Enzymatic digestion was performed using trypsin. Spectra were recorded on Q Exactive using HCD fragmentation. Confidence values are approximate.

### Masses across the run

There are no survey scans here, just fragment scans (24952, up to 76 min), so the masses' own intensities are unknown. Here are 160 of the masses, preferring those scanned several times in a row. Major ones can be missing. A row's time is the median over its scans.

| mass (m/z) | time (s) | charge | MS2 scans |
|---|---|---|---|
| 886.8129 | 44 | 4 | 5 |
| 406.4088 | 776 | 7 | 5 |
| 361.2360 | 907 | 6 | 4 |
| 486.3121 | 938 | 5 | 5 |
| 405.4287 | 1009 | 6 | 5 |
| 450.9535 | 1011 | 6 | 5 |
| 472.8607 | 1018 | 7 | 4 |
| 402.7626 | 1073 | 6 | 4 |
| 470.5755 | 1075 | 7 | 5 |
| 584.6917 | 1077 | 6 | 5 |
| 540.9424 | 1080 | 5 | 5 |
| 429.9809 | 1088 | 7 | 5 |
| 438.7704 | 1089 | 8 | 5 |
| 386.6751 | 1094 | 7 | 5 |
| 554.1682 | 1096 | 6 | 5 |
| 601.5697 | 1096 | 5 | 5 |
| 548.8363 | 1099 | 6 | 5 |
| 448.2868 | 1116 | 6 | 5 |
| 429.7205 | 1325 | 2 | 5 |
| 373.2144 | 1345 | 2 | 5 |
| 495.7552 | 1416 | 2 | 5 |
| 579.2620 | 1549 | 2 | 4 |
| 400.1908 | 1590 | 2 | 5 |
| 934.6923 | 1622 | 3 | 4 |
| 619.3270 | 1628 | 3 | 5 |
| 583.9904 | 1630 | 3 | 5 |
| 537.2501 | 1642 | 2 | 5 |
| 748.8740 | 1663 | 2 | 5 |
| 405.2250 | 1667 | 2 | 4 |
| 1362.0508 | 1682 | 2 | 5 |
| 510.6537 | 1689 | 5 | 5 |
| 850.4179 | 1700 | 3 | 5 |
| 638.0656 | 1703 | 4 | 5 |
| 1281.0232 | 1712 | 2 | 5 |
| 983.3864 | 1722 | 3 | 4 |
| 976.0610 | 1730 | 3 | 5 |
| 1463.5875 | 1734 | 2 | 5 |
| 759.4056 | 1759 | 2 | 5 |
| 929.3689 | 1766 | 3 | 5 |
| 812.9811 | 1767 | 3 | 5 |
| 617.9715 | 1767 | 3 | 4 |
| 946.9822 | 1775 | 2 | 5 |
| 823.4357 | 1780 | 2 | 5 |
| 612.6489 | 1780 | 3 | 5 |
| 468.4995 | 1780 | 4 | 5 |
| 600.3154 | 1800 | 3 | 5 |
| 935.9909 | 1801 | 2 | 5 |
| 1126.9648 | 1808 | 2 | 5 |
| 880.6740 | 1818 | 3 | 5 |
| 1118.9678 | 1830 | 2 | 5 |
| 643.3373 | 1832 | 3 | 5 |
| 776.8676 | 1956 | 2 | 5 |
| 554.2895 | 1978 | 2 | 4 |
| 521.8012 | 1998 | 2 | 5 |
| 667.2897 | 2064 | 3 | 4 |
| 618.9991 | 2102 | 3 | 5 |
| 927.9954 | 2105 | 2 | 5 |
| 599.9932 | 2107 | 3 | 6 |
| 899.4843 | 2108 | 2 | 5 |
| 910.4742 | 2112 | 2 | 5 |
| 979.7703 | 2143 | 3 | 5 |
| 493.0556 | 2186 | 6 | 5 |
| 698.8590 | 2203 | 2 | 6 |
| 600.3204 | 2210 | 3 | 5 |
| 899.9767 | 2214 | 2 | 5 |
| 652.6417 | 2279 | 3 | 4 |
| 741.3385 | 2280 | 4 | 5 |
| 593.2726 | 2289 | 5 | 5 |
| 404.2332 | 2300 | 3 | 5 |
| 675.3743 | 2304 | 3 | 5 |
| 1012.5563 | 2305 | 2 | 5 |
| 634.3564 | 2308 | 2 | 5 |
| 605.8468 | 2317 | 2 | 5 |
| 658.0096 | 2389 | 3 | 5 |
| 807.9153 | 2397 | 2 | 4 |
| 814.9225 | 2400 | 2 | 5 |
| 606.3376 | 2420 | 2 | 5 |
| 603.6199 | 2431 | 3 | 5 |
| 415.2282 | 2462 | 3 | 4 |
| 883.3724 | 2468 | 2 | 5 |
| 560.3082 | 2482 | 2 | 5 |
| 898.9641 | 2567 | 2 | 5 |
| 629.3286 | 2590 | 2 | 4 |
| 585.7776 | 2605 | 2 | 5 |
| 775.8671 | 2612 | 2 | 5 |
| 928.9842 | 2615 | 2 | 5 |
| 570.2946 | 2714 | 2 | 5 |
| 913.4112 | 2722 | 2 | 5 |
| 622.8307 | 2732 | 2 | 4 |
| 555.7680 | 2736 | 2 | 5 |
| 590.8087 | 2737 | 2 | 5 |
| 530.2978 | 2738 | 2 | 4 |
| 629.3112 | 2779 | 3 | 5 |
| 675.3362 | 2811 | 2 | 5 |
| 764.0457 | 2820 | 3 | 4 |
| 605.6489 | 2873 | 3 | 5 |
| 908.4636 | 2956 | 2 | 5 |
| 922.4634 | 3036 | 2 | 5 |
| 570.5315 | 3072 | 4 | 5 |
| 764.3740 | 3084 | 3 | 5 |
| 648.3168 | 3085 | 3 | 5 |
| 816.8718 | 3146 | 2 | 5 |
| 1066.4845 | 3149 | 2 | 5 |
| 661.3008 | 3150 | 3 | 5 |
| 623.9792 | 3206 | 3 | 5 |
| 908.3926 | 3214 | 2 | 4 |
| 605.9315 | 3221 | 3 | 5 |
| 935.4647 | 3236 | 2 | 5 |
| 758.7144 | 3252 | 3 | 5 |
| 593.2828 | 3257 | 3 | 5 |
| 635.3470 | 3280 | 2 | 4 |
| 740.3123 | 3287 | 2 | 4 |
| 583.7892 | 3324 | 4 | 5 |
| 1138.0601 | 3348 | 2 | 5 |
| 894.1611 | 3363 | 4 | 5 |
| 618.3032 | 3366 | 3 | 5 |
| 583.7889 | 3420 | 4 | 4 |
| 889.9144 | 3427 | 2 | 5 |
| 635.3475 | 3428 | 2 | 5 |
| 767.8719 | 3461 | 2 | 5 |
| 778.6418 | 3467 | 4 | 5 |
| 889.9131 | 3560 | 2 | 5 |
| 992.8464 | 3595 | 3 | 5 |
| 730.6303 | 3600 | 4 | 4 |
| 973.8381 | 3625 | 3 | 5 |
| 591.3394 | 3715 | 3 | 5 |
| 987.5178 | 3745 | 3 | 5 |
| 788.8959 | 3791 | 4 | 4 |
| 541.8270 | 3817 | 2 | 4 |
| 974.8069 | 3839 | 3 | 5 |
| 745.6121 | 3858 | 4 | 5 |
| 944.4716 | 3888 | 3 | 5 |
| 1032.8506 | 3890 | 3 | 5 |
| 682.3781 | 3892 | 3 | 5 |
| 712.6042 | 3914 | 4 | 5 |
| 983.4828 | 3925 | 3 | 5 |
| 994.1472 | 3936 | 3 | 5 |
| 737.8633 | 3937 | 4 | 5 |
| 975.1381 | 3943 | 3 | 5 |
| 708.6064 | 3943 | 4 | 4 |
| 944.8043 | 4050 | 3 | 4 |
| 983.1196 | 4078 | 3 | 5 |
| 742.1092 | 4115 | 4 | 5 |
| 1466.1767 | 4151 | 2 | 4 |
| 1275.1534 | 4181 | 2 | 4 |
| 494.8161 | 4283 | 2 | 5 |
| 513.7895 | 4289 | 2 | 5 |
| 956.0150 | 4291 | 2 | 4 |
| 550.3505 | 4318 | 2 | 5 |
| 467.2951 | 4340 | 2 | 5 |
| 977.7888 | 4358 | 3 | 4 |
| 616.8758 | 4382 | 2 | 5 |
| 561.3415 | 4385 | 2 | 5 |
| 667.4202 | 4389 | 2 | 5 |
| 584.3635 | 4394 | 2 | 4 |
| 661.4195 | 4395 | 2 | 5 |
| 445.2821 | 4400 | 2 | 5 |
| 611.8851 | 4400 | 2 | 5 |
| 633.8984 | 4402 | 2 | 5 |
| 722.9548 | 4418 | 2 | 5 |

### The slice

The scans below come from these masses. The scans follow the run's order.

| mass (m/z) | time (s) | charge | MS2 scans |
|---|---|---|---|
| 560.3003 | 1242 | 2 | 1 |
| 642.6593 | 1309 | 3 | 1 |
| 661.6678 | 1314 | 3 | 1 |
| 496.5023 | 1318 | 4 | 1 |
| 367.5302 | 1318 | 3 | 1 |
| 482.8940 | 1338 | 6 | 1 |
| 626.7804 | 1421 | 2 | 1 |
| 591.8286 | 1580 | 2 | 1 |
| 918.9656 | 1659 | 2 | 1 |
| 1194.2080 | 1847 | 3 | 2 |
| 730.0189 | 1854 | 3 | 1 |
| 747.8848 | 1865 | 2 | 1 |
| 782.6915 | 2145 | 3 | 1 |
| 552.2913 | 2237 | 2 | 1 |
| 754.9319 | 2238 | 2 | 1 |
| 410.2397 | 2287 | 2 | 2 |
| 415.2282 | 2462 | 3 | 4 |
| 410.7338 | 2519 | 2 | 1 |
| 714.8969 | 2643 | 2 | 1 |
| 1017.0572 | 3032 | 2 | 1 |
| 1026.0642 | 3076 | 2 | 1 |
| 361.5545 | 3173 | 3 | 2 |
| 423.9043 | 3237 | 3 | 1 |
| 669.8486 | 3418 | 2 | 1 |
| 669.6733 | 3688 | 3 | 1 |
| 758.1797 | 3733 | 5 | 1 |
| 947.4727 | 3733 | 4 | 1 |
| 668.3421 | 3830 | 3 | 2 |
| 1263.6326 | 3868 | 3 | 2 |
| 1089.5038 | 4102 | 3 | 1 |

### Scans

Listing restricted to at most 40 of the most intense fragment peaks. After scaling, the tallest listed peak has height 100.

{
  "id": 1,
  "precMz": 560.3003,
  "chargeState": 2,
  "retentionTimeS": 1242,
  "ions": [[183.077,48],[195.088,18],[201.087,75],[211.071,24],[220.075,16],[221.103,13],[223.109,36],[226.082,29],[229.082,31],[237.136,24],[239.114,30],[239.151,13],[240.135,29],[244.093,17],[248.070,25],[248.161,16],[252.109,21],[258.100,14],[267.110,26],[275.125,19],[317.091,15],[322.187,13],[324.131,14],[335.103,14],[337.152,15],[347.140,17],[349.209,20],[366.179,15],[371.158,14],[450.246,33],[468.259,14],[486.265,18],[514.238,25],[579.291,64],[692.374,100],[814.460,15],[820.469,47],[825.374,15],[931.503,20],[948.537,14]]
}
Assignments:
  322.187 y2 +FR
  450.246 y3 +Q
  579.291 y4 +E
  692.374 y5 +L
  820.469 y6 +K
  948.537 y7 +Q
  931.503 y7-NH3
Best candidate: GNQKLEQFR (high, 99%)

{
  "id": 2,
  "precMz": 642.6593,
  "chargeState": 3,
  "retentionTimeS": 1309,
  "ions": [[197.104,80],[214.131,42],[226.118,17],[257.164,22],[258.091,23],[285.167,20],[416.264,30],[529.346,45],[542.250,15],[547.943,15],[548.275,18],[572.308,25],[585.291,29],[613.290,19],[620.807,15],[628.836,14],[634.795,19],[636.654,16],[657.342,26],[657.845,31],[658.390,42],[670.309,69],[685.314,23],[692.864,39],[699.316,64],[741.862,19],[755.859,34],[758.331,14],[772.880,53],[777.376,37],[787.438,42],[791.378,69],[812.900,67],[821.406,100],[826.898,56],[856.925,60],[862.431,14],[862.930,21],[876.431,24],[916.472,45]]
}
Assignments:
  416.264 y4
  529.346 y5 +L
  658.390 y6 +E
  787.438 y7 +E
  916.472 y8 +E
  628.836 y11^2+ +PSR
  657.342 y12^2+ +G
  692.864 y13^2+ +A
  772.880 y14^2+ +C[Carbamidomethyl]
  821.406 y15^2+ +P
  547.943 y15^3+
  856.925 y16^2+ +A
  214.131 b2 +GR
  285.167 b3 +A
  542.250 b5 +PC[Carbamidomethyl]
  613.290 b6 +A
  670.309 b7 +G
  634.795 b12^2+
  699.316 b13^2+ +E
  755.859 b14^2+ +L
  791.378 b15^2+ +A
  826.898 b16^2+ +A
  876.431 b17^2+ +V
  257.164 y2-NH3
  812.900 y15-NH3^2+
  197.104 b2-NH3
  585.291 a6
  636.654 precursor-H2O^3+
  226.118 internal AGP
  258.091 internal PC[Carbamidomethyl]
  548.275 y15^3+ isotope
  657.845 y12^2+ isotope
Best candidate: GRAPC[Carbamidomethyl]AGPSREEELAAVR (high, 99%)

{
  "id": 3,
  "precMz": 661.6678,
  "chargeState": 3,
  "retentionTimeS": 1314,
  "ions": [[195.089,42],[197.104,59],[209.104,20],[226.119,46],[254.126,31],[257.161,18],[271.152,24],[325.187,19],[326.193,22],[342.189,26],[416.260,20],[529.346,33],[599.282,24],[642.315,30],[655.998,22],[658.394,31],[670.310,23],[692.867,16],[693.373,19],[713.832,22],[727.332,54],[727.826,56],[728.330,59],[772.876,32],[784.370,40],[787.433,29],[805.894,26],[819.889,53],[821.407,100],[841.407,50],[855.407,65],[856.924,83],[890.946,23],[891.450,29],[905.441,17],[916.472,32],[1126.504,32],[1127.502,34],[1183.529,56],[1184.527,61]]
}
Relative to scan 2, the neutral mass is about 57.03 Da heavier. Recurring here: scan 2's y5, y6, y7, y8, y13^2+, y14^2+, y15^2+ and y16^2+. Moved by the same mass, divided by the ion's charge: scan 2's b2 to 271.152, b3 to 342.189, b6 to 670.310, b7 to 727.332, b13^2+ to 727.826.
Assignments:
  416.260 y4
  529.346 y5 +L
  658.394 y6 +E
  787.433 y7 +E
  916.472 y8 +E
  692.867 y13^2+
  772.876 y14^2+ +C[Carbamidomethyl]
  821.407 y15^2+ +P
  856.924 y16^2+ +A
  271.152 b2 +[Carbamidomethyl]-GR
  342.189 b3 +A
  670.310 b6 +PC[Carbamidomethyl]A
  727.332 b7 +G
  727.826 b13^2+
  784.370 b14^2+ +L
  819.889 b15^2+ +A
  855.407 b16^2+ +A
  257.161 y2-NH3
  254.126 b2-NH3
  642.315 a6
  655.998 precursor-NH3^3+
  226.119 internal AGP
  599.282 internal PSREE
  693.373 y13^2+ isotope
  728.330 b13^2+ isotope
Best candidate: [Carbamidomethyl]-GRAPC[Carbamidomethyl]AGPSREEELAAVR (medium, 75%)

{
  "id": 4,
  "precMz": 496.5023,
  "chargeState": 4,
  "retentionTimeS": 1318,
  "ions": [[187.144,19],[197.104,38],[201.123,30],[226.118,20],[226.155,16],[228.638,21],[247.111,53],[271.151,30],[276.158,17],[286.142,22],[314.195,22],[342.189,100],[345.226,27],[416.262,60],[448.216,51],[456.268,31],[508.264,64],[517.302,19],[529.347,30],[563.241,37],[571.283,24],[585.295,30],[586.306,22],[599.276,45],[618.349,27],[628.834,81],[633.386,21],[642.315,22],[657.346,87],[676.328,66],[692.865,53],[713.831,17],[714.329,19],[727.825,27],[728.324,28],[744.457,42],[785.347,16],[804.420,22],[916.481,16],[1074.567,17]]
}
Against scan 2, the neutral mass is about 57.02 Da heavier. Recurring here: that scan's y4, y5, y8, y11^2+, y12^2+ and y13^2+. Moved by the same mass, divided by the ion's charge: that scan's b2 to 271.151, b3 to 342.189, b5 to 599.276, b13^2+ to 727.825.
Assignments:
  345.226 y3 +AVR
  416.262 y4 +A
  529.347 y5 +L
  916.481 y8 +EEE
  628.834 y11^2+ +PSR
  657.346 y12^2+ +G
  692.865 y13^2+ +A
  271.151 b2 +[Carbamidomethyl]-GR
  342.189 b3 +A
  599.276 b5 +PC[Carbamidomethyl]
  727.825 b13^2+
  314.195 a3
  226.118 internal AGP
  728.324 internal PSREEE
Best candidate: [Carbamidomethyl]-GRAPC[Carbamidomethyl]AGPSREEELAAVR (medium, 70%)

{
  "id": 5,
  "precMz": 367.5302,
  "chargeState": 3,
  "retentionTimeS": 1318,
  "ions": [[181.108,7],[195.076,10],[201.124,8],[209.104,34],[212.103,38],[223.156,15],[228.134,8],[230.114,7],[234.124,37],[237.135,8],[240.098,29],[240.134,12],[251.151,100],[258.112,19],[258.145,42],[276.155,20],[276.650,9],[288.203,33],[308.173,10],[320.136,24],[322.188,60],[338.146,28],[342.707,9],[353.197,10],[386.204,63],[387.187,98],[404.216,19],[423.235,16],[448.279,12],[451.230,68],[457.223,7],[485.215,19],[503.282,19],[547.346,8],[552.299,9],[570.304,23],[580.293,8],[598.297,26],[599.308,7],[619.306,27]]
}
Assignments:
  276.155 y2 +Q[Deamidated]K
  404.216 y3 +Q
  503.282 y4 +V
  251.151 b2 +IH
  322.188 b3 +A
  451.230 b4 +E
  598.297 b5 +F
  258.145 y2-H2O
  386.204 y3-H2O
  387.187 y3-NH3
  580.293 b5-H2O
  223.156 a2
  423.235 a4
  570.304 a5
  181.108 internal HA-CO
  209.104 internal HA
  228.134 internal VQ
  320.136 internal HAE-H2O
  338.146 internal HAE
  485.215 internal HAEF
Best candidate: IHAEFVQQ[Deamidated]K (fairly high, 90%)

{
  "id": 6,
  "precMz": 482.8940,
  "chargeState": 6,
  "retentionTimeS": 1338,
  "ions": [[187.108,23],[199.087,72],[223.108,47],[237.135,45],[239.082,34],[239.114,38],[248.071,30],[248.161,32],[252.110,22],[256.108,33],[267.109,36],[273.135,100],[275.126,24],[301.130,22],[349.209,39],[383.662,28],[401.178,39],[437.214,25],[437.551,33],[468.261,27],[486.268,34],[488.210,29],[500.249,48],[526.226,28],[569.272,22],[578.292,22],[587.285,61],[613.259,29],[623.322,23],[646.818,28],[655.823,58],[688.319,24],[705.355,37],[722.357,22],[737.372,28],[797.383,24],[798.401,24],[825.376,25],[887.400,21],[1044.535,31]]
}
Assignments:
  248.161 y2 +TK
  349.209 y3 +T
  486.268 y4 +H
  623.322 y5 +H
  737.372 y6 +N
  1044.535 y9 +GLH
  655.823 y11^2+ +HE
  437.551 y11^3+
  705.355 y12^2+ +V
  798.401 y14^2+ +SV
  301.130 b2 +NW
  887.400 b7
  468.261 y4-H2O
  578.292 y10-H2O^2+
  646.818 y11-H2O^2+
  273.135 a2
  187.108 internal SV
  237.135 internal VH
  239.114 internal HT
  248.071 internal SC[Carbamidomethyl]
  252.110 internal HN
  267.109 internal HE
  275.126 internal HH
  401.178 internal ERN[Deamidated]
  437.214 internal HEGL
  488.210 internal ERN[Deamidated]S
  500.249 internal VERN[Deamidated]
  526.226 internal HNHH
Best candidate: NWVERN[Deamidated]SYSC[Carbamidomethyl]SVVHEGLHNHHTTK (medium, 75%) or N[Deamidated]WVERNSYSC[Carbamidomethyl]SVVHEGLHNHHTTK (very low, 15%)
The doubt is over which residue is modified.

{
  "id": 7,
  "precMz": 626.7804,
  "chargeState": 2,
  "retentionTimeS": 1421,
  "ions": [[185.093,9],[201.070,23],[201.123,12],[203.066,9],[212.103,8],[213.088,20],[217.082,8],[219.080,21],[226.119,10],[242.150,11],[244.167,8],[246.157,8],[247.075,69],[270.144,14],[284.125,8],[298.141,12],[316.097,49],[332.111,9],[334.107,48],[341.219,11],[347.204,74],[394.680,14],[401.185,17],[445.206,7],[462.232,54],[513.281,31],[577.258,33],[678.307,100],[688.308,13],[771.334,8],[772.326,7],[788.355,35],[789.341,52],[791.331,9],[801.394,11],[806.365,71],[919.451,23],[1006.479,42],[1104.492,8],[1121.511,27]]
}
Assignments:
  246.157 y2 +AR
  347.204 y3 +T
  462.232 y4 +D
  577.258 y5 +N[Deamidated]
  678.307 y6 +T
  806.365 y7 +Q
  919.451 y8 +L
  1006.479 y9 +S
  1121.511 y10 +N[Deamidated]
  247.075 b2 +MN[Deamidated]
  334.107 b3 +S
  791.331 b7
  445.206 y4-NH3
  788.355 y7-H2O
  789.341 y7-NH3
  394.680 y7-H2O^2+
  1104.492 y10-NH3
  316.097 b3-H2O
  219.080 a2
  201.123 internal SL
  203.066 internal N[Deamidated]S
  217.082 internal TN[Deamidated]
  242.150 internal LQ
  332.111 internal TN[Deamidated]D
Best candidate: MN[Deamidated]SLQTN[Deamidated]DTAR (high, 99%)

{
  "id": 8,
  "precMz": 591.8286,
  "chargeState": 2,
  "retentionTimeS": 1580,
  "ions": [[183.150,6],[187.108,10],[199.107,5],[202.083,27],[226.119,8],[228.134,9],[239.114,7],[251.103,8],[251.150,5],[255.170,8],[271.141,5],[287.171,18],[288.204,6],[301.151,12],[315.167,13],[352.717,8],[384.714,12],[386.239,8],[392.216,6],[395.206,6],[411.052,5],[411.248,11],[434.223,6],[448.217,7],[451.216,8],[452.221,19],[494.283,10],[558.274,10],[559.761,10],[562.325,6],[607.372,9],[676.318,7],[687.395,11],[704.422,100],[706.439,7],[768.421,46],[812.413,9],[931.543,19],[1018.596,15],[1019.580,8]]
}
Assignments:
  411.248 y3 +HVR
  768.421 y6 +PLM[Oxidation]
  384.714 y6^2+
  187.108 b2 +VS
  301.151 b4 +GG
  494.283 y4-CH4SO
  607.372 y5-CH4SO
  704.422 y6-CH4SO
  352.717 y6-CH4SO^2+
  931.543 y9-CH4SO
  226.119 b3-H2O
  202.083 internal SGG
  228.134 internal GGL
  315.167 internal SGGL
Best candidate: VSGGLPLM[Oxidation]HVR with an M+1 precursor (high, 98%)

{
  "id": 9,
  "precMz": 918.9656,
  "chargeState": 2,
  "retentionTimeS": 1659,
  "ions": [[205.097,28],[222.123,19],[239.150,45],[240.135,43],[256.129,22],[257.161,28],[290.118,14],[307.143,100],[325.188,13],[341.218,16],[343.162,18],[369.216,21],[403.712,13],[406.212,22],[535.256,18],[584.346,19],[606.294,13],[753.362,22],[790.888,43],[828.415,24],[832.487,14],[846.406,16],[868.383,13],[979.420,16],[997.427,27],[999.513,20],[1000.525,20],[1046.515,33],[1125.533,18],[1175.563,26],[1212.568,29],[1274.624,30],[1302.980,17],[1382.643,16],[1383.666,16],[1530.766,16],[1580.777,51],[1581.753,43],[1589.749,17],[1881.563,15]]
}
Assignments:
  307.143 y2 +C[Carbamidomethyl]K
  406.212 y3 +V
  535.256 y4 +E
  606.294 y5 +A
  753.362 y6 +F
  868.383 y7 +D
  997.427 y8 +E
  1125.533 y9 +K
  1212.568 y10 +S
  1382.643 y12 +GL
  1580.777 y14 +PT
  790.888 y14^2+
  257.161 b2 +KQ
  1530.766 b14
  290.118 y2-NH3
  979.420 y8-H2O
  846.406 y15-NH3^2+
  239.150 b2-H2O
  240.135 b2-NH3
  256.129 internal PTG
  369.216 internal PTGL
  584.346 internal PTGLSK
Best candidate: KQPTGLSKEDFAEVC[Carbamidomethyl]K (high, 99%)

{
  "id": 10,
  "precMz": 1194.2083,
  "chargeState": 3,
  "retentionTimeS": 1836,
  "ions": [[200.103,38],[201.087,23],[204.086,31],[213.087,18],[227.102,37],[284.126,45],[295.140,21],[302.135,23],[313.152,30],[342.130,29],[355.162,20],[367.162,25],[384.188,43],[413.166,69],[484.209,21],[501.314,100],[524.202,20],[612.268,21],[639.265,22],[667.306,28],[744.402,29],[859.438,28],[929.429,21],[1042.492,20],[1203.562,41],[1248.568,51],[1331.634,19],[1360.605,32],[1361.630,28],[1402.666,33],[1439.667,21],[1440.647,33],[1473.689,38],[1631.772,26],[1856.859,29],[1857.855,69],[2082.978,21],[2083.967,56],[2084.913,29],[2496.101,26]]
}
Assignments:
  501.314 y4
  744.402 y6 +QD
  859.438 y7 +N[Deamidated]
  1203.562 y10 +SQE
  1331.634 y11 +Q
  1402.666 y12 +A
  1473.689 y13 +A
  1631.772 y15 +SA
  1857.855 y17 +PE
  929.429 y17^2+
  2083.967 y19 +PE
  1042.492 y19^2+
  2496.101 y23
  1248.568 y23^2+
  200.103 b2 +AQ
  413.166 b4-NH3
  612.268 b6-H2O
  201.087 internal EA
  227.102 internal EP
  284.126 internal PAD
  295.140 internal PSQ-H2O
  302.135 internal TEA
  313.152 internal PSQ
  342.130 internal DEP
  355.162 internal APAD
  384.188 internal APSQ
  639.265 internal PADEPE
Best candidate: AQETEAAPSQAPADEPEPESAAAQSQEN[Deamidated]QDTRPK with an M+1 precursor (medium, 75%) or AQETEAAPSQ[Deamidated]APADEPEPESAAAQSQEN[Deamidated]QDTRPK (very low, 10%)
Deamidation and a 13C precursor both add about 1 Da.

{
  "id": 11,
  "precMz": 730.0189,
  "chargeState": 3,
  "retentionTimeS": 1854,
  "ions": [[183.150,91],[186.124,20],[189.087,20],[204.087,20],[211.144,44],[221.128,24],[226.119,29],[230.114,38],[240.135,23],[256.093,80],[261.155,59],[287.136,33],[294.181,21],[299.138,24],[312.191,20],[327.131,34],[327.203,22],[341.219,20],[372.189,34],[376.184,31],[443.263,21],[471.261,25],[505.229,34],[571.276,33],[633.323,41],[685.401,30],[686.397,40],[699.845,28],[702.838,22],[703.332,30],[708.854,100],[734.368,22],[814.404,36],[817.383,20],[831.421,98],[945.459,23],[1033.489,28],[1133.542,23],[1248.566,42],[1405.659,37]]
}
Assignments:
  261.155 y2 +NK
  376.184 y3 +D
  505.229 y4 +E
  633.323 y5 +K
  734.368 y6 +T
  831.421 y7 +P
  945.459 y8 +N
  1133.542 y10 +TS
  1248.566 y11 +D
  702.838 y13^2+ +GV
  817.383 y15^2+ +TQ
  814.404 y7-NH3
  327.131 b4-H2O
  287.136 internal TQG
  294.181 internal TPI-H2O
  312.191 internal TPI
  327.203 internal PTK
  571.276 internal PTKED
Best candidate: AN[Deamidated]GTPITQGVDTSNPTKEDNK (fairly high, 95%)

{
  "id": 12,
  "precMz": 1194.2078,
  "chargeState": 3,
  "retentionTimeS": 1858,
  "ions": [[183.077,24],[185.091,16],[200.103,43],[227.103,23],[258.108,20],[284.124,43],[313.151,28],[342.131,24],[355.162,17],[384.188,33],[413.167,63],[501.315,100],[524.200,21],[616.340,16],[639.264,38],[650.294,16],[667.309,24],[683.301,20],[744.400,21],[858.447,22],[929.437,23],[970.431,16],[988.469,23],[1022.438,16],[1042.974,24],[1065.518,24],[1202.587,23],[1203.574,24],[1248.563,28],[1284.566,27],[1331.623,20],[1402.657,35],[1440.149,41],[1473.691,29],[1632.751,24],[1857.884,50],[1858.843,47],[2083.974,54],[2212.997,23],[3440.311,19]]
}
Assignments:
  501.315 y4
  616.340 y5 +D
  744.400 y6 +Q
  988.469 y8 +EN[Deamidated]
  1203.574 y10 +SQ
  1331.623 y11 +Q
  1402.657 y12 +A
  1473.691 y13 +A
  929.437 y17^2+
  2083.974 y19 +PE
  2212.997 y20 +E
  1248.563 y23^2+ +PAD
  1440.149 y27^2+
  200.103 b2 +AQ
  183.077 b2-NH3
  413.167 b4-NH3
  683.301 b7-H2O
  185.091 internal PS
  227.103 internal EP
  258.108 internal QE
  284.124 internal PAD
  313.151 internal PSQ
  342.131 internal DEP
  355.162 internal APAD
  384.188 internal APSQ
  639.264 internal PADEPE
Best candidate: AQETEAAPSQAPADEPEPESAAAQSQEN[Deamidated]QDTRPK with an M+1 precursor (fairly high, 90%)

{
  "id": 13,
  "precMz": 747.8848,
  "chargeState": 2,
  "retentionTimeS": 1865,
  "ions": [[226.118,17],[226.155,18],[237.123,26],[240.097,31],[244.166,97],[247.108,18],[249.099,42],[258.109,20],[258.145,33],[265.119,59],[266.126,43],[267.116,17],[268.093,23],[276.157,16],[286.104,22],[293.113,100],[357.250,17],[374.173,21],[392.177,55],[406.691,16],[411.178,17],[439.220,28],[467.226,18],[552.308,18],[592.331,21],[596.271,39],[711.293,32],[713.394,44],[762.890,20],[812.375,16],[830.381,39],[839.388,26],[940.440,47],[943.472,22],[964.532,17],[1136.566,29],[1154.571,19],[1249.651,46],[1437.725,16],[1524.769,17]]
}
Assignments:
  276.157 y2 +EK
  439.220 y3 +Y
  552.308 y4 +L
  266.126 b2 +HQ
  830.381 b7
  943.472 b8 +I
  258.145 y2-H2O
  249.099 b2-NH3
  411.178 b3-H2O
  812.375 b7-H2O
  406.691 b7-H2O^2+
Best candidate: HQYTQTAILYEK (fairly high, 90%)

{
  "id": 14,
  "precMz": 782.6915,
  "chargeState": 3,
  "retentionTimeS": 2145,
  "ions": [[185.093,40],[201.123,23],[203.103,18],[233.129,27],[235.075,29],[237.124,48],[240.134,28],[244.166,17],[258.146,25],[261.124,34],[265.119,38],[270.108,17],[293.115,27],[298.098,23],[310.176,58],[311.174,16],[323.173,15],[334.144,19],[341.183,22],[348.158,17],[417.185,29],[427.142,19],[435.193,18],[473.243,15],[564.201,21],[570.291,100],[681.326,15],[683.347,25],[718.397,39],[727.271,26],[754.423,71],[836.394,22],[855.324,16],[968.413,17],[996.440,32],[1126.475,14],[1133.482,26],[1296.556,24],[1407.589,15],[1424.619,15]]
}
Assignments:
  310.176 y2 +YK
  473.243 y3 +Y
  237.124 y3^2+
  570.291 y4 +P
  836.394 y6 +HE
  996.440 y7 +C[Carbamidomethyl]
  1133.482 y8 +H
  1296.556 y9 +Y
  1424.619 y10 +Q
  258.146 b3 +GVT
  681.326 y5-H2O
  1407.589 y10-NH3
  240.134 b3-H2O
  341.183 b4-H2O
  185.093 internal TT-H2O
  201.123 internal VT
  203.103 internal TT
  233.129 internal PY-CO
  261.124 internal PY
  265.119 internal TY
  293.115 internal YE
  298.098 internal HC[Carbamidomethyl]
  427.142 internal C[Carbamidomethyl]HE
  564.201 internal HC[Carbamidomethyl]HE
Best candidate: GVTTYEASIQYHC[Carbamidomethyl]HEPYYK (high, 99%)

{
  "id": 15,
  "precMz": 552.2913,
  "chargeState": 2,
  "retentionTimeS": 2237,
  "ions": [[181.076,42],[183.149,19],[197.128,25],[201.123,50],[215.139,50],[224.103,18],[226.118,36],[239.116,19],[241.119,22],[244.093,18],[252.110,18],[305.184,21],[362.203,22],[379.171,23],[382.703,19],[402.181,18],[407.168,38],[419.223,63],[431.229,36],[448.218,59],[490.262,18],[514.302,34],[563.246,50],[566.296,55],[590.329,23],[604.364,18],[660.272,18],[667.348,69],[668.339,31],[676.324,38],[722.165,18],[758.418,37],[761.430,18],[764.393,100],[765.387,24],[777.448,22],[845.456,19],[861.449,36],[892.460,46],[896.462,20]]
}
Assignments:
  305.184 y3 +GTK
  362.203 y4 +G
  419.223 y5 +G
  566.296 y6 +F
  667.348 y7 +T
  764.393 y8 +P
  382.703 y8^2+
  861.449 y9 +P
  431.229 y9^2+
  215.139 a2
Best candidate: ELPPTFGGGTK (high, 99%)

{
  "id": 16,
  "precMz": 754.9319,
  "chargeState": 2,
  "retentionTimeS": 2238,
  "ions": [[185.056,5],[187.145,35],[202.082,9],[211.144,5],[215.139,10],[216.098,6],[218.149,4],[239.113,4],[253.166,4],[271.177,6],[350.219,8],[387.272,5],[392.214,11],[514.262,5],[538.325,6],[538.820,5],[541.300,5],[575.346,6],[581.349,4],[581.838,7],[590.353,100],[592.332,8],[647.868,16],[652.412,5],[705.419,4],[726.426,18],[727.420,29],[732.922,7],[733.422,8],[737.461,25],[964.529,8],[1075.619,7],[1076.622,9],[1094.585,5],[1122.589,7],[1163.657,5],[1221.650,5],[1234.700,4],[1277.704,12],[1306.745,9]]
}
Assignments:
  387.272 y3 +VIR
  727.420 y6 +PNQ[Deamidated]
  647.868 y11^2+
  215.139 b2 +TI
  1122.589 b10
  1221.650 b11 +V
  271.177 y2-NH3
  1076.622 y9-NH3
  538.820 y9-NH3^2+
  1163.657 y10-NH3
  581.838 y10-H2O^2+
  1277.704 y11-NH3
  187.145 a2
Best candidate: TINSPLRPNQ[Deamidated]VIR (very low, 30%) or TIN[Deamidated]SPLRPNQVIR (very low, 25%)
The doubt is over which residue is modified.

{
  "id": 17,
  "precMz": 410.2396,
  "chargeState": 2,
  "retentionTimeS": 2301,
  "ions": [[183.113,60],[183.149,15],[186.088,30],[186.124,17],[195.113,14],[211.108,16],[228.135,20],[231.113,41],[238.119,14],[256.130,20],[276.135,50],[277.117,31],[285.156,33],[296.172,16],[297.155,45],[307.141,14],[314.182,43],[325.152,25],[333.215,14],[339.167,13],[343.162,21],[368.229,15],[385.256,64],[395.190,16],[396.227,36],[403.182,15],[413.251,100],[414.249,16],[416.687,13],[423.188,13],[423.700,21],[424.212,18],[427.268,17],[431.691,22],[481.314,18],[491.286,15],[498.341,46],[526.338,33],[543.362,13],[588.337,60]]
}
Assignments:
  186.124 b2 +KG
  314.182 b3 +Q
  413.251 b4 +V
  526.338 b5 +I
  276.135 y2-H2O
  277.117 y2-NH3
  296.172 b3-H2O
  297.155 b3-NH3
  396.227 b4-NH3
  385.256 a4
  498.341 a5
  285.156 internal GQV
Best candidate: KGQVIQF (fairly high, 90%)

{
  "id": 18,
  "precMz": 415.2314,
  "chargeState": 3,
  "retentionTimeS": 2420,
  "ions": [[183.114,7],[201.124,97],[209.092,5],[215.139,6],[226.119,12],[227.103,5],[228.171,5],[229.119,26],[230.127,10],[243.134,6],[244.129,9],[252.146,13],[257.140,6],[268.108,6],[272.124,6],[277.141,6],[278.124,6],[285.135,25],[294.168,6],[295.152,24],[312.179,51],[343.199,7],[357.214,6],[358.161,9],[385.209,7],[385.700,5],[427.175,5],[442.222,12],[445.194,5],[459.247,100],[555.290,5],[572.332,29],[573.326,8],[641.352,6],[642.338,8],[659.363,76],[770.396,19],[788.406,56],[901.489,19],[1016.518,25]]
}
Assignments:
  312.179 y2 +HR
  459.247 y3 +F
  230.127 y3^2+
  572.332 y4 +L
  659.363 y5 +S
  788.406 y6 +E
  901.489 y7 +L
  1016.518 y8 +D
  228.171 b2 +VK
  343.199 b3 +D
  294.168 y2-H2O
  295.152 y2-NH3
  442.222 y3-NH3
  641.352 y5-H2O
  642.338 y5-NH3
  770.396 y6-H2O
  385.700 y6-H2O^2+
  183.114 internal SL-H2O
  201.124 internal SL
  215.139 internal LE-CO
  229.119 internal DL
  243.134 internal LE
  244.129 internal KD
  257.140 internal FH-CO
  285.135 internal FH
  357.214 internal KDL
  358.161 internal DLE
  445.194 internal DLES
Best candidate: VKDLESLFHR (high, 99%)

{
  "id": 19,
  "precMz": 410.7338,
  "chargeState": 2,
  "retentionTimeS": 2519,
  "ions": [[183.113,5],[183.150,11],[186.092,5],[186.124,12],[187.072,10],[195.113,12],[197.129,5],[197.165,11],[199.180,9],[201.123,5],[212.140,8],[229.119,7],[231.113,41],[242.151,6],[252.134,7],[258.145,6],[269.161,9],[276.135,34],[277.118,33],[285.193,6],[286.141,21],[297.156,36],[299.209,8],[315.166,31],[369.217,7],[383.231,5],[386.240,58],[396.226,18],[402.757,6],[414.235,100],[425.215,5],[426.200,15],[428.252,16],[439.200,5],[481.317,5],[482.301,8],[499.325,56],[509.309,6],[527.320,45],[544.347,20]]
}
Compared with scan 17, the neutral mass is about 0.99 Da heavier. The peaks in common include scan 17's b2. Shifted by that mass: that scan's b3 to 315.166, b4 to 414.235, b5 to 527.320.
Assignments:
  186.124 b2 +KG
  315.166 b3 +Q[Deamidated]
  414.235 b4 +V
  527.320 b5 +I
  276.135 y2-H2O
  277.118 y2-NH3
  297.156 b3-H2O
  396.226 b4-H2O
  509.309 b5-H2O
  386.240 a4
  499.325 a5
  286.141 internal GQ[Deamidated]V
Best candidate: KGQ[Deamidated]VIQF (fairly high, 90%)

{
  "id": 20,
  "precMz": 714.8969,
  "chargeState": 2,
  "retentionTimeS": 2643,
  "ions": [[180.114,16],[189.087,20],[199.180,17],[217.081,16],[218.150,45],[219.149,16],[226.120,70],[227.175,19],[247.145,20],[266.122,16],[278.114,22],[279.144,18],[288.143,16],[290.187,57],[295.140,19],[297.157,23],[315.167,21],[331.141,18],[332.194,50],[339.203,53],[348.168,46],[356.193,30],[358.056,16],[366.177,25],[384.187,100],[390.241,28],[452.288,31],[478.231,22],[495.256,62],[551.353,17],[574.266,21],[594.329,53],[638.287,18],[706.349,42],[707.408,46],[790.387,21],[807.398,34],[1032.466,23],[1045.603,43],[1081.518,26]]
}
Assignments:
  218.150 y2 +AK
  332.194 y3 +N
  495.256 y4 +Y
  594.329 y5 +V
  707.408 y6 +L
  1045.603 y9 +PQL
  297.157 b3 +[Gln->pyro-Glu]-QGK
  384.187 b4 +S
  315.167 y3-NH3
  478.231 y4-NH3
  279.144 b3-H2O
  366.177 b4-H2O
  356.193 a4
  199.180 internal LL-CO
  226.120 internal PQ
  227.175 internal LL
  278.114 internal YN
  339.203 internal PQL
  452.288 internal PQLL
  551.353 internal PQLLV
Best candidate: [Gln->pyro-Glu]-QGKSPQLLVYNAK (high, 99%)

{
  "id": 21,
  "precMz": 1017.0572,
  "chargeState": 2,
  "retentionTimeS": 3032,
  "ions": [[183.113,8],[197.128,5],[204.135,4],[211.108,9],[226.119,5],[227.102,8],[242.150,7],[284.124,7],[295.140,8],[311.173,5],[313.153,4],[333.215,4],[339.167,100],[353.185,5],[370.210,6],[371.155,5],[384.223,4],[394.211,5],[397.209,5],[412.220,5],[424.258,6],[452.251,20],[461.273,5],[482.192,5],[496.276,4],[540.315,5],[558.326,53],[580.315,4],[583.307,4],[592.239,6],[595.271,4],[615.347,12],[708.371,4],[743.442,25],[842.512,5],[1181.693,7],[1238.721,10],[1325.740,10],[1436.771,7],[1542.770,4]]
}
Assignments:
  333.215 y3 +SVK
  1181.693 y11
  1238.721 y12 +G
  1325.740 y13 +S
  211.108 b2 +[Gln->pyro-Glu]-QV
  339.167 b3 +Q
  452.251 b4 +L
  580.315 b5 +Q
  708.371 b6 +Q
  1436.771 y14-NH3
  183.113 a2
  311.173 a3
  424.258 a4
  226.119 internal PQ
  242.150 internal QL
  370.210 internal QLQ
Best candidate: [Gln->pyro-Glu]-QVQLQQSGPQLVRPGTSVK (fairly high, 90%)

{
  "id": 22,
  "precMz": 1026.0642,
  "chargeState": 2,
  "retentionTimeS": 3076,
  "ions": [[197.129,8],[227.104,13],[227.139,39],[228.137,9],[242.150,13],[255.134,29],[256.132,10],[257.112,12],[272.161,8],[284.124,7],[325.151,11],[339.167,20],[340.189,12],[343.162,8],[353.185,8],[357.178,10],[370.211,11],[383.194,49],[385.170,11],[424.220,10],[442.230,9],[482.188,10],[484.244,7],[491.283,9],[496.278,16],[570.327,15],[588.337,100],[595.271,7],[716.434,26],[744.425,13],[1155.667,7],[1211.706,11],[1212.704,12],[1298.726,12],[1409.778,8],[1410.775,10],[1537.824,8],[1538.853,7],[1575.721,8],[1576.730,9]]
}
Assignments:
  491.283 y5
  588.337 y6 +P
  744.425 y7 +R
  357.178 b3 +Q[Deamidated]VQ
  570.327 y6-H2O
  339.167 b3-H2O
  343.162 internal PGTS
  370.211 internal QLQ
  442.230 internal PGTSV
Best candidate: Q[Deamidated]VQLQQSGPQLVRPGTSVK (very low, 20%) or QVQ[Deamidated]LQQSGPQLVRPGTSVK (very low, 20%) or QIDRGVTHLNISGLKM[Oxidation]PR (very low, 10%)

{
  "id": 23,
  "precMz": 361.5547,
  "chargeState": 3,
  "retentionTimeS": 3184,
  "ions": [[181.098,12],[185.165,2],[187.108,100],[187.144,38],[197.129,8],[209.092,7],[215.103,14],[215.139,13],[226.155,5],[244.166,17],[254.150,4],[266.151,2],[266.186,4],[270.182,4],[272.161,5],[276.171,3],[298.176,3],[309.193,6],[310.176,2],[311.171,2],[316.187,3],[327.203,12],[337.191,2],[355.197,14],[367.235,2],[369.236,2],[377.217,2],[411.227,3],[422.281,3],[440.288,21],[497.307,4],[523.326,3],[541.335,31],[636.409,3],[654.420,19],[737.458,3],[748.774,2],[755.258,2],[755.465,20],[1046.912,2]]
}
Assignments:
  244.166 y2 +PK
  327.203 y3 +T[Dehydrated]
  440.288 y4 +L
  541.335 y5 +T
  654.420 y6 +I
  755.465 y7 +T
  215.103 b2 +DV
  226.155 y2-H2O
  309.193 y3-H2O
  422.281 y4-H2O
  523.326 y5-H2O
  636.409 y6-H2O
  737.458 y7-H2O
  310.176 b3-H2O
  411.227 b4-H2O
  187.108 a2
  181.098 internal T[Dehydrated]P
  187.144 internal LT-CO
  197.129 internal LT[Dehydrated]
  215.139 internal LT
  298.176 internal TLT[Dehydrated]
  316.187 internal TIT
Best candidate: DVLTITLT[Dehydrated]PK (fairly high, 90%)

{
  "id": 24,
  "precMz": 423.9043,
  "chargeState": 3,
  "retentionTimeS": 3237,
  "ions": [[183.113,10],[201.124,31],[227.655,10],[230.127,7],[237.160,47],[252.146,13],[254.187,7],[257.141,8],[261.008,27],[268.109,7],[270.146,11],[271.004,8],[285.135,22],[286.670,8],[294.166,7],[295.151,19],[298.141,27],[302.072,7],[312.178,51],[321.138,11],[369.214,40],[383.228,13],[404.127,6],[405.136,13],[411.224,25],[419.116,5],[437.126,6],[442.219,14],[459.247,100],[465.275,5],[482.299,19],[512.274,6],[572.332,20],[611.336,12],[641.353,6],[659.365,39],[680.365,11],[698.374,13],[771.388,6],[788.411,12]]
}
Relative to scan 18, this peptide measures about 26.02 Da heavier. The peaks in common include that scan's y2, y3, y3^2+, y4, y5 and y6. Shifted by that mass: scan 18's b2 to 254.187, b3 to 369.214.
Assignments:
  312.178 y2 +HR
  459.247 y3 +F
  230.127 y3^2+
  572.332 y4 +L
  286.670 y4^2+
  659.365 y5 +S
  788.411 y6 +E
  254.187 b2 +[Delta:H(2)C(2)]-VK
  369.214 b3 +D
  482.299 b4 +L
  611.336 b5 +E
  698.374 b6 +S
  294.166 y2-H2O
  295.151 y2-NH3
  442.219 y3-NH3
  641.353 y5-H2O
  771.388 y6-NH3
  237.160 b2-NH3
  465.275 b4-NH3
  680.365 b6-H2O
  183.113 internal SL-H2O
  201.124 internal SL
  257.141 internal FH-CO
  285.135 internal FH
Best candidate: [Delta:H(2)C(2)]-VKDLESLFHR (fairly high, 90%)

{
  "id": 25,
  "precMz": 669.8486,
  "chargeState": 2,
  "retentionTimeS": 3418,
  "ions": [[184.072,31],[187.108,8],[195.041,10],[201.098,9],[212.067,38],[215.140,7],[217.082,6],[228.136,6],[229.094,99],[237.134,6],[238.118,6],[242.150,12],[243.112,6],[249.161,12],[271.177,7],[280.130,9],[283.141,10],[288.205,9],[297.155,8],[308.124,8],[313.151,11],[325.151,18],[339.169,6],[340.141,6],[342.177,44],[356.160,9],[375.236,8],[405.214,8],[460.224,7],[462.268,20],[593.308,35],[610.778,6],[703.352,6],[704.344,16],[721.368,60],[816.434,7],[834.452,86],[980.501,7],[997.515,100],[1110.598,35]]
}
Assignments:
  288.205 y2 +LR
  375.236 y3 +S
  462.268 y4 +S
  593.308 y5 +M
  297.155 y5^2+
  721.368 y6 +Q
  834.452 y7 +L
  997.515 y8 +Y
  1110.598 y9 +L
  229.094 b2 +NN
  342.177 b3 +L
  271.177 y2-NH3
  703.352 y6-H2O
  704.344 y6-NH3
  816.434 y7-H2O
  212.067 b2-NH3
  325.151 b3-NH3
  201.098 a2
  228.136 internal NL
  242.150 internal LQ
  405.214 internal YLQ
  460.224 internal LQMS
Best candidate: NNLYLQMSSLR (high, 99%)

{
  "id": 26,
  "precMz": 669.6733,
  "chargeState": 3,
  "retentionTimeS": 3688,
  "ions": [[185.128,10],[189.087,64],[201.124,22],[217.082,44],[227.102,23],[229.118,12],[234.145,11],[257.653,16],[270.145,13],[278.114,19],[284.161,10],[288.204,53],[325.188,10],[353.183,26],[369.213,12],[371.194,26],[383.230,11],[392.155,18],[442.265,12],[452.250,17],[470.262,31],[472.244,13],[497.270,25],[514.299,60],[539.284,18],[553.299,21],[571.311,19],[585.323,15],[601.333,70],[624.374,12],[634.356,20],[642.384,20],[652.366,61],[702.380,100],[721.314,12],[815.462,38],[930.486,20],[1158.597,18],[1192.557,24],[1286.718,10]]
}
Assignments:
  288.204 y2 +LR
  514.299 y4 +PE
  257.653 y4^2+
  601.333 y5 +S
  702.380 y6 +T
  815.462 y7 +I
  930.486 y8 +D
  1158.597 y10 +DL
  217.082 b2 +SE
  721.314 b6
  1192.557 b10
  497.270 y4-NH3
  189.087 a2
  201.124 internal DL-CO
  227.102 internal PE
  229.118 internal DL
  278.114 internal SW[Trp->Kynurenin]
  392.155 internal SW[Trp->Kynurenin]N
  472.244 internal KDLD
Best candidate: SESW[Trp->Kynurenin]NLKDLDITSPELR (fairly high, 85%)

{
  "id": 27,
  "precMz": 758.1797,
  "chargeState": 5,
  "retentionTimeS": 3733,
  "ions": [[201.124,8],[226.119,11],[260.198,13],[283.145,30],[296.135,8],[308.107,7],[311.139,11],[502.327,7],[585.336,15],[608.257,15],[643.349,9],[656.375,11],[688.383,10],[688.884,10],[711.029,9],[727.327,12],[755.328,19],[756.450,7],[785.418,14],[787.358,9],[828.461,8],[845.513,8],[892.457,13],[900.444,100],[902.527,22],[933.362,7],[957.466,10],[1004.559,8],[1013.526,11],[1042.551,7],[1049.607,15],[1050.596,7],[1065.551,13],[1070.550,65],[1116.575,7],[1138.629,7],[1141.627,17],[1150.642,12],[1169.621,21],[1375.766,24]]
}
Assignments:
  260.198 y2 +IK
  502.327 y4 +LE
  845.513 y8
  902.527 y9 +G
  1049.607 y10 +F
  1150.642 y11 +T
  1375.766 y13 +PQ
  688.383 y13^2+
  201.124 b2 +IS
  585.336 b5 +RVE
  656.375 b6 +A
  785.418 b7 +E
  900.444 b8 +D
  1013.526 b9 +L
  1070.550 b10 +G
  1169.621 b11 +V
  1042.551 a10
  1141.627 a11
  226.119 internal PQ
  296.135 internal GTH
  688.884 y13^2+ isotope
Best candidate: ISRVEAEDLGVYYC[Carbamidomethyl]WQGTHFPQTFGGGTKLEIK (fairly high, 90%)

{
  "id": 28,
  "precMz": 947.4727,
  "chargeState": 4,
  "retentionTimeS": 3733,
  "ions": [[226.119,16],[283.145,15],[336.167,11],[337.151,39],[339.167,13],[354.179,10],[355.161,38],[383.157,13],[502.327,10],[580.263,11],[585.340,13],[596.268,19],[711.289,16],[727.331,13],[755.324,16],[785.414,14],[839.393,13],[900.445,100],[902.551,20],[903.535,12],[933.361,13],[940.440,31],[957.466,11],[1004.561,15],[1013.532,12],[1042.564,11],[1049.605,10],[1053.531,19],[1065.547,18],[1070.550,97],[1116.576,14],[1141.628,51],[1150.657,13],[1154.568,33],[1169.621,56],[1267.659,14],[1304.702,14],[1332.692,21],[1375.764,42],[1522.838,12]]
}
The same neutral mass as scan 27, at another charge and at about the same time. Recurring here: that scan's b8, b9, b10, b11, y4, y10, y11 and y13.
Assignments:
  502.327 y4
  1049.605 y10
  1150.657 y11 +T
  1375.764 y13 +PQ
  1522.838 y14 +F
  585.340 b5
  785.414 b7 +AE
  900.445 b8 +D
  1013.532 b9 +L
  1070.550 b10 +G
  1169.621 b11 +V
  1332.692 b12 +Y
  1053.531 b10-NH3
  1042.564 a10
  1141.628 a11
  226.119 internal PQ
Best candidate: ISRVEAEDLGVYYC[Carbamidomethyl]WQGTHFPQTFGGGTKLEIK (fairly high, 90%)

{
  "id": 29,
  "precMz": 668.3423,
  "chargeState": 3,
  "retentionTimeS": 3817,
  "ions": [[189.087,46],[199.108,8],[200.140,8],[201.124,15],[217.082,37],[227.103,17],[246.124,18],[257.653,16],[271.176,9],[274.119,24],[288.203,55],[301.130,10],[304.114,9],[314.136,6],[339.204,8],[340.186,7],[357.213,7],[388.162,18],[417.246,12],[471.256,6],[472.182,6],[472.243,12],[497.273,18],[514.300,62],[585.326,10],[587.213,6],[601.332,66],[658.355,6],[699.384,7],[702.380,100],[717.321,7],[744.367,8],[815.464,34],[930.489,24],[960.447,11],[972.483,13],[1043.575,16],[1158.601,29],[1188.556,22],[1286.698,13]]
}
Compared with scan 26, the neutral mass is about 3.99 Da lighter. Recurring here: that scan's y2, y4, y4^2+, y5, y6, y7, y8 and y10. Shifted by that mass: that scan's b6 to 717.321, b10 to 1188.556.
Assignments:
  288.203 y2 +LR
  417.246 y3 +E
  514.300 y4 +P
  257.653 y4^2+
  601.332 y5 +S
  702.380 y6 +T
  815.464 y7 +I
  930.489 y8 +D
  1043.575 y9 +L
  1158.601 y10 +D
  1286.698 y11 +K
  217.082 b2 +SE
  304.114 b3 +S
  717.321 b6 +WNL
  960.447 b8 +KD
  1188.556 b10 +LD
  271.176 y2-NH3
  497.273 y4-NH3
  472.182 b4-H2O
  587.213 b5-NH3
  189.087 a2
  199.108 internal PE-CO
  227.103 internal PE
  246.124 internal SW-CO
  274.119 internal SW
  301.130 internal WN
  314.136 internal SPE
  340.186 internal PEL
  357.213 internal LKD
  388.162 internal SWN
  471.256 internal NLKD
  472.243 internal KDLD
Best candidate: SESWNLKDLDITSPELR (high, 99%)

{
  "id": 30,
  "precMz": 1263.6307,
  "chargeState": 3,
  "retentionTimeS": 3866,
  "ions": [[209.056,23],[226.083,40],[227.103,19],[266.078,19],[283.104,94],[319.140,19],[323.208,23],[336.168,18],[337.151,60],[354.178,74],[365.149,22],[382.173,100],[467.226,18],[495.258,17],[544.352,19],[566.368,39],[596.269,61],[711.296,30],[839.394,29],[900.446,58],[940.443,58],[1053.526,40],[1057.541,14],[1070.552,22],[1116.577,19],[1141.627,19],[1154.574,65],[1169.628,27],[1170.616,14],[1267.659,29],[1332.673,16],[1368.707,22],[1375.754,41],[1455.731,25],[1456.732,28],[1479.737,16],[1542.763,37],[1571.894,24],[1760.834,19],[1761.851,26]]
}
Assignments:
  1375.754 y13
  900.446 b8
  1070.552 b10 +LG
  1169.628 b11 +V
  1332.673 b12 +Y
  1057.541 y19-H2O^2+
  1053.526 b10-NH3
  1141.627 a11
Best candidate: ISRVEAEDLGVYYC[Carbamidomethyl]WQGTHFPQTFGGGTKLEIK with an M+2 precursor (low, 60%)

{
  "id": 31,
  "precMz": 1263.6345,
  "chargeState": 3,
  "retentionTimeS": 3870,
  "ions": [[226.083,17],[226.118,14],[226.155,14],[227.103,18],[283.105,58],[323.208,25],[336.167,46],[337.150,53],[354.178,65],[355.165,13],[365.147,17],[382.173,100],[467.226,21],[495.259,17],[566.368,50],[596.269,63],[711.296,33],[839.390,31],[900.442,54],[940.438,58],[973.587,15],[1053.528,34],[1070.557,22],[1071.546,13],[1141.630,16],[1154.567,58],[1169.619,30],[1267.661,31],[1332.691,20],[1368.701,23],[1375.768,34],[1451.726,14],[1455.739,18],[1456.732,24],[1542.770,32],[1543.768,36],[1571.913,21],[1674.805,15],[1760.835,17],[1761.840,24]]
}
Assignments:
  1375.768 y13
  900.442 b8
  1070.557 b10 +LG
  1169.619 b11 +V
  1332.691 b12 +Y
  1053.528 b10-NH3
  1141.630 a11
Best candidate: ISRVEAEDLGVYYC[Carbamidomethyl]WQGTHFPQTFGGGTKLEIK with an M+2 precursor (low, 60%)

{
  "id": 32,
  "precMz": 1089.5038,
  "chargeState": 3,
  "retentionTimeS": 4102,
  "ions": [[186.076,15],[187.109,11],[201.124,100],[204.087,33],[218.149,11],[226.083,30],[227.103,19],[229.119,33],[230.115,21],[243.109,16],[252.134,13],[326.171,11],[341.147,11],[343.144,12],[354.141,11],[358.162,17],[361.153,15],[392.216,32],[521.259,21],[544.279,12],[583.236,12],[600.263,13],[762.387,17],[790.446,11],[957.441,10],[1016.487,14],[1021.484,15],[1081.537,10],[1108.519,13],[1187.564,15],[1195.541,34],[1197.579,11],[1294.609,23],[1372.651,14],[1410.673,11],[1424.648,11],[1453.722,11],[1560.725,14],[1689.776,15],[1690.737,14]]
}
Assignments:
  218.149 y2 +AK
  392.216 y4 +SS
  521.259 y5 +Q[Deamidated]
  1021.484 y10
  1108.519 y11 +S
  1195.541 y12 +S
  1294.609 y13 +V
  1560.725 y15 +HE
  1689.776 y16 +E
  1016.487 y19^2+ +TQI
  1187.564 y22^2+ +TQI
  229.119 b2 +DI
  358.162 b3 +E
  600.263 b5 +NQ
  957.441 y18-NH3^2+
  583.236 b5-NH3
  201.124 a2
  187.109 internal VS
  230.115 internal TQ
  243.109 internal NQ
Best candidate: DIENQYETQITQIEHEVSSSGQEVQ[Deamidated]SSAK with an M+1 precursor (medium, 80%)

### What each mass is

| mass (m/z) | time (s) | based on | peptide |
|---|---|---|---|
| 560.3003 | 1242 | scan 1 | GNQKLEQFR |
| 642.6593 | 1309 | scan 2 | GRAPC[Carbamidomethyl]AGPSREEELAAVR |
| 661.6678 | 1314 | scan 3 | [Carbamidomethyl]-GRAPC[Carbamidomethyl]AGPSREEELAAVR (uncertain) |
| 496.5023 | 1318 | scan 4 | [Carbamidomethyl]-GRAPC[Carbamidomethyl]AGPSREEELAAVR (uncertain) |
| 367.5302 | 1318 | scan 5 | IHAEFVQQ[Deamidated]K |
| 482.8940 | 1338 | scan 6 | NWVERN[Deamidated]SYSC[Carbamidomethyl]SVVHEGLHNHHTTK (site uncertain) |
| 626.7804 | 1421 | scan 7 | MN[Deamidated]SLQTN[Deamidated]DTAR |
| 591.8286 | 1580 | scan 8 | VSGGLPLM[Oxidation]HVR with an M+1 precursor |
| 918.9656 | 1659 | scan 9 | KQPTGLSKEDFAEVC[Carbamidomethyl]K |
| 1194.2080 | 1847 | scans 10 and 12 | AQETEAAPSQAPADEPEPESAAAQSQEN[Deamidated]QDTRPK with an M+1 precursor |
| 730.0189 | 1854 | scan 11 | AN[Deamidated]GTPITQGVDTSNPTKEDNK |
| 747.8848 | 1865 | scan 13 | HQYTQTAILYEK |
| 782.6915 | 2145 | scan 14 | GVTTYEASIQYHC[Carbamidomethyl]HEPYYK |
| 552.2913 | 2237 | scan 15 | ELPPTFGGGTK |
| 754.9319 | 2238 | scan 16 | TINSPLRPNQ[Deamidated]VIR (only a guess) |
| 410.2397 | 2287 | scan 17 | KGQVIQF |
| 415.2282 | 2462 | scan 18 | VKDLESLFHR |
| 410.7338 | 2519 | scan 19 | KGQ[Deamidated]VIQF |
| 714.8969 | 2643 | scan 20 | [Gln->pyro-Glu]-QGKSPQLLVYNAK |
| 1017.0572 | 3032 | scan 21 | [Gln->pyro-Glu]-QVQLQQSGPQLVRPGTSVK |
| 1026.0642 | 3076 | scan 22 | Q[Deamidated]VQLQQSGPQLVRPGTSVK (only a guess) |
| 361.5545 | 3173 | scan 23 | DVLTITLT[Dehydrated]PK |
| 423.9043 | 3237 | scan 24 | [Delta:H(2)C(2)]-VKDLESLFHR |
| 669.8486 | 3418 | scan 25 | NNLYLQMSSLR |
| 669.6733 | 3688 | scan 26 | SESW[Trp->Kynurenin]NLKDLDITSPELR |
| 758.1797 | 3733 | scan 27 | ISRVEAEDLGVYYC[Carbamidomethyl]WQGTHFPQTFGGGTKLEIK |
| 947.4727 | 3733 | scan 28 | ISRVEAEDLGVYYC[Carbamidomethyl]WQGTHFPQTFGGGTKLEIK |
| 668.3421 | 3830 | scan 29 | SESWNLKDLDITSPELR |
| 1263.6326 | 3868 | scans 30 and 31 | ISRVEAEDLGVYYC[Carbamidomethyl]WQGTHFPQTFGGGTKLEIK with an M+2 precursor (uncertain) |
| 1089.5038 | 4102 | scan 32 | DIENQYETQITQIEHEVSSSGQEVQ[Deamidated]SSAK with an M+1 precursor (uncertain) |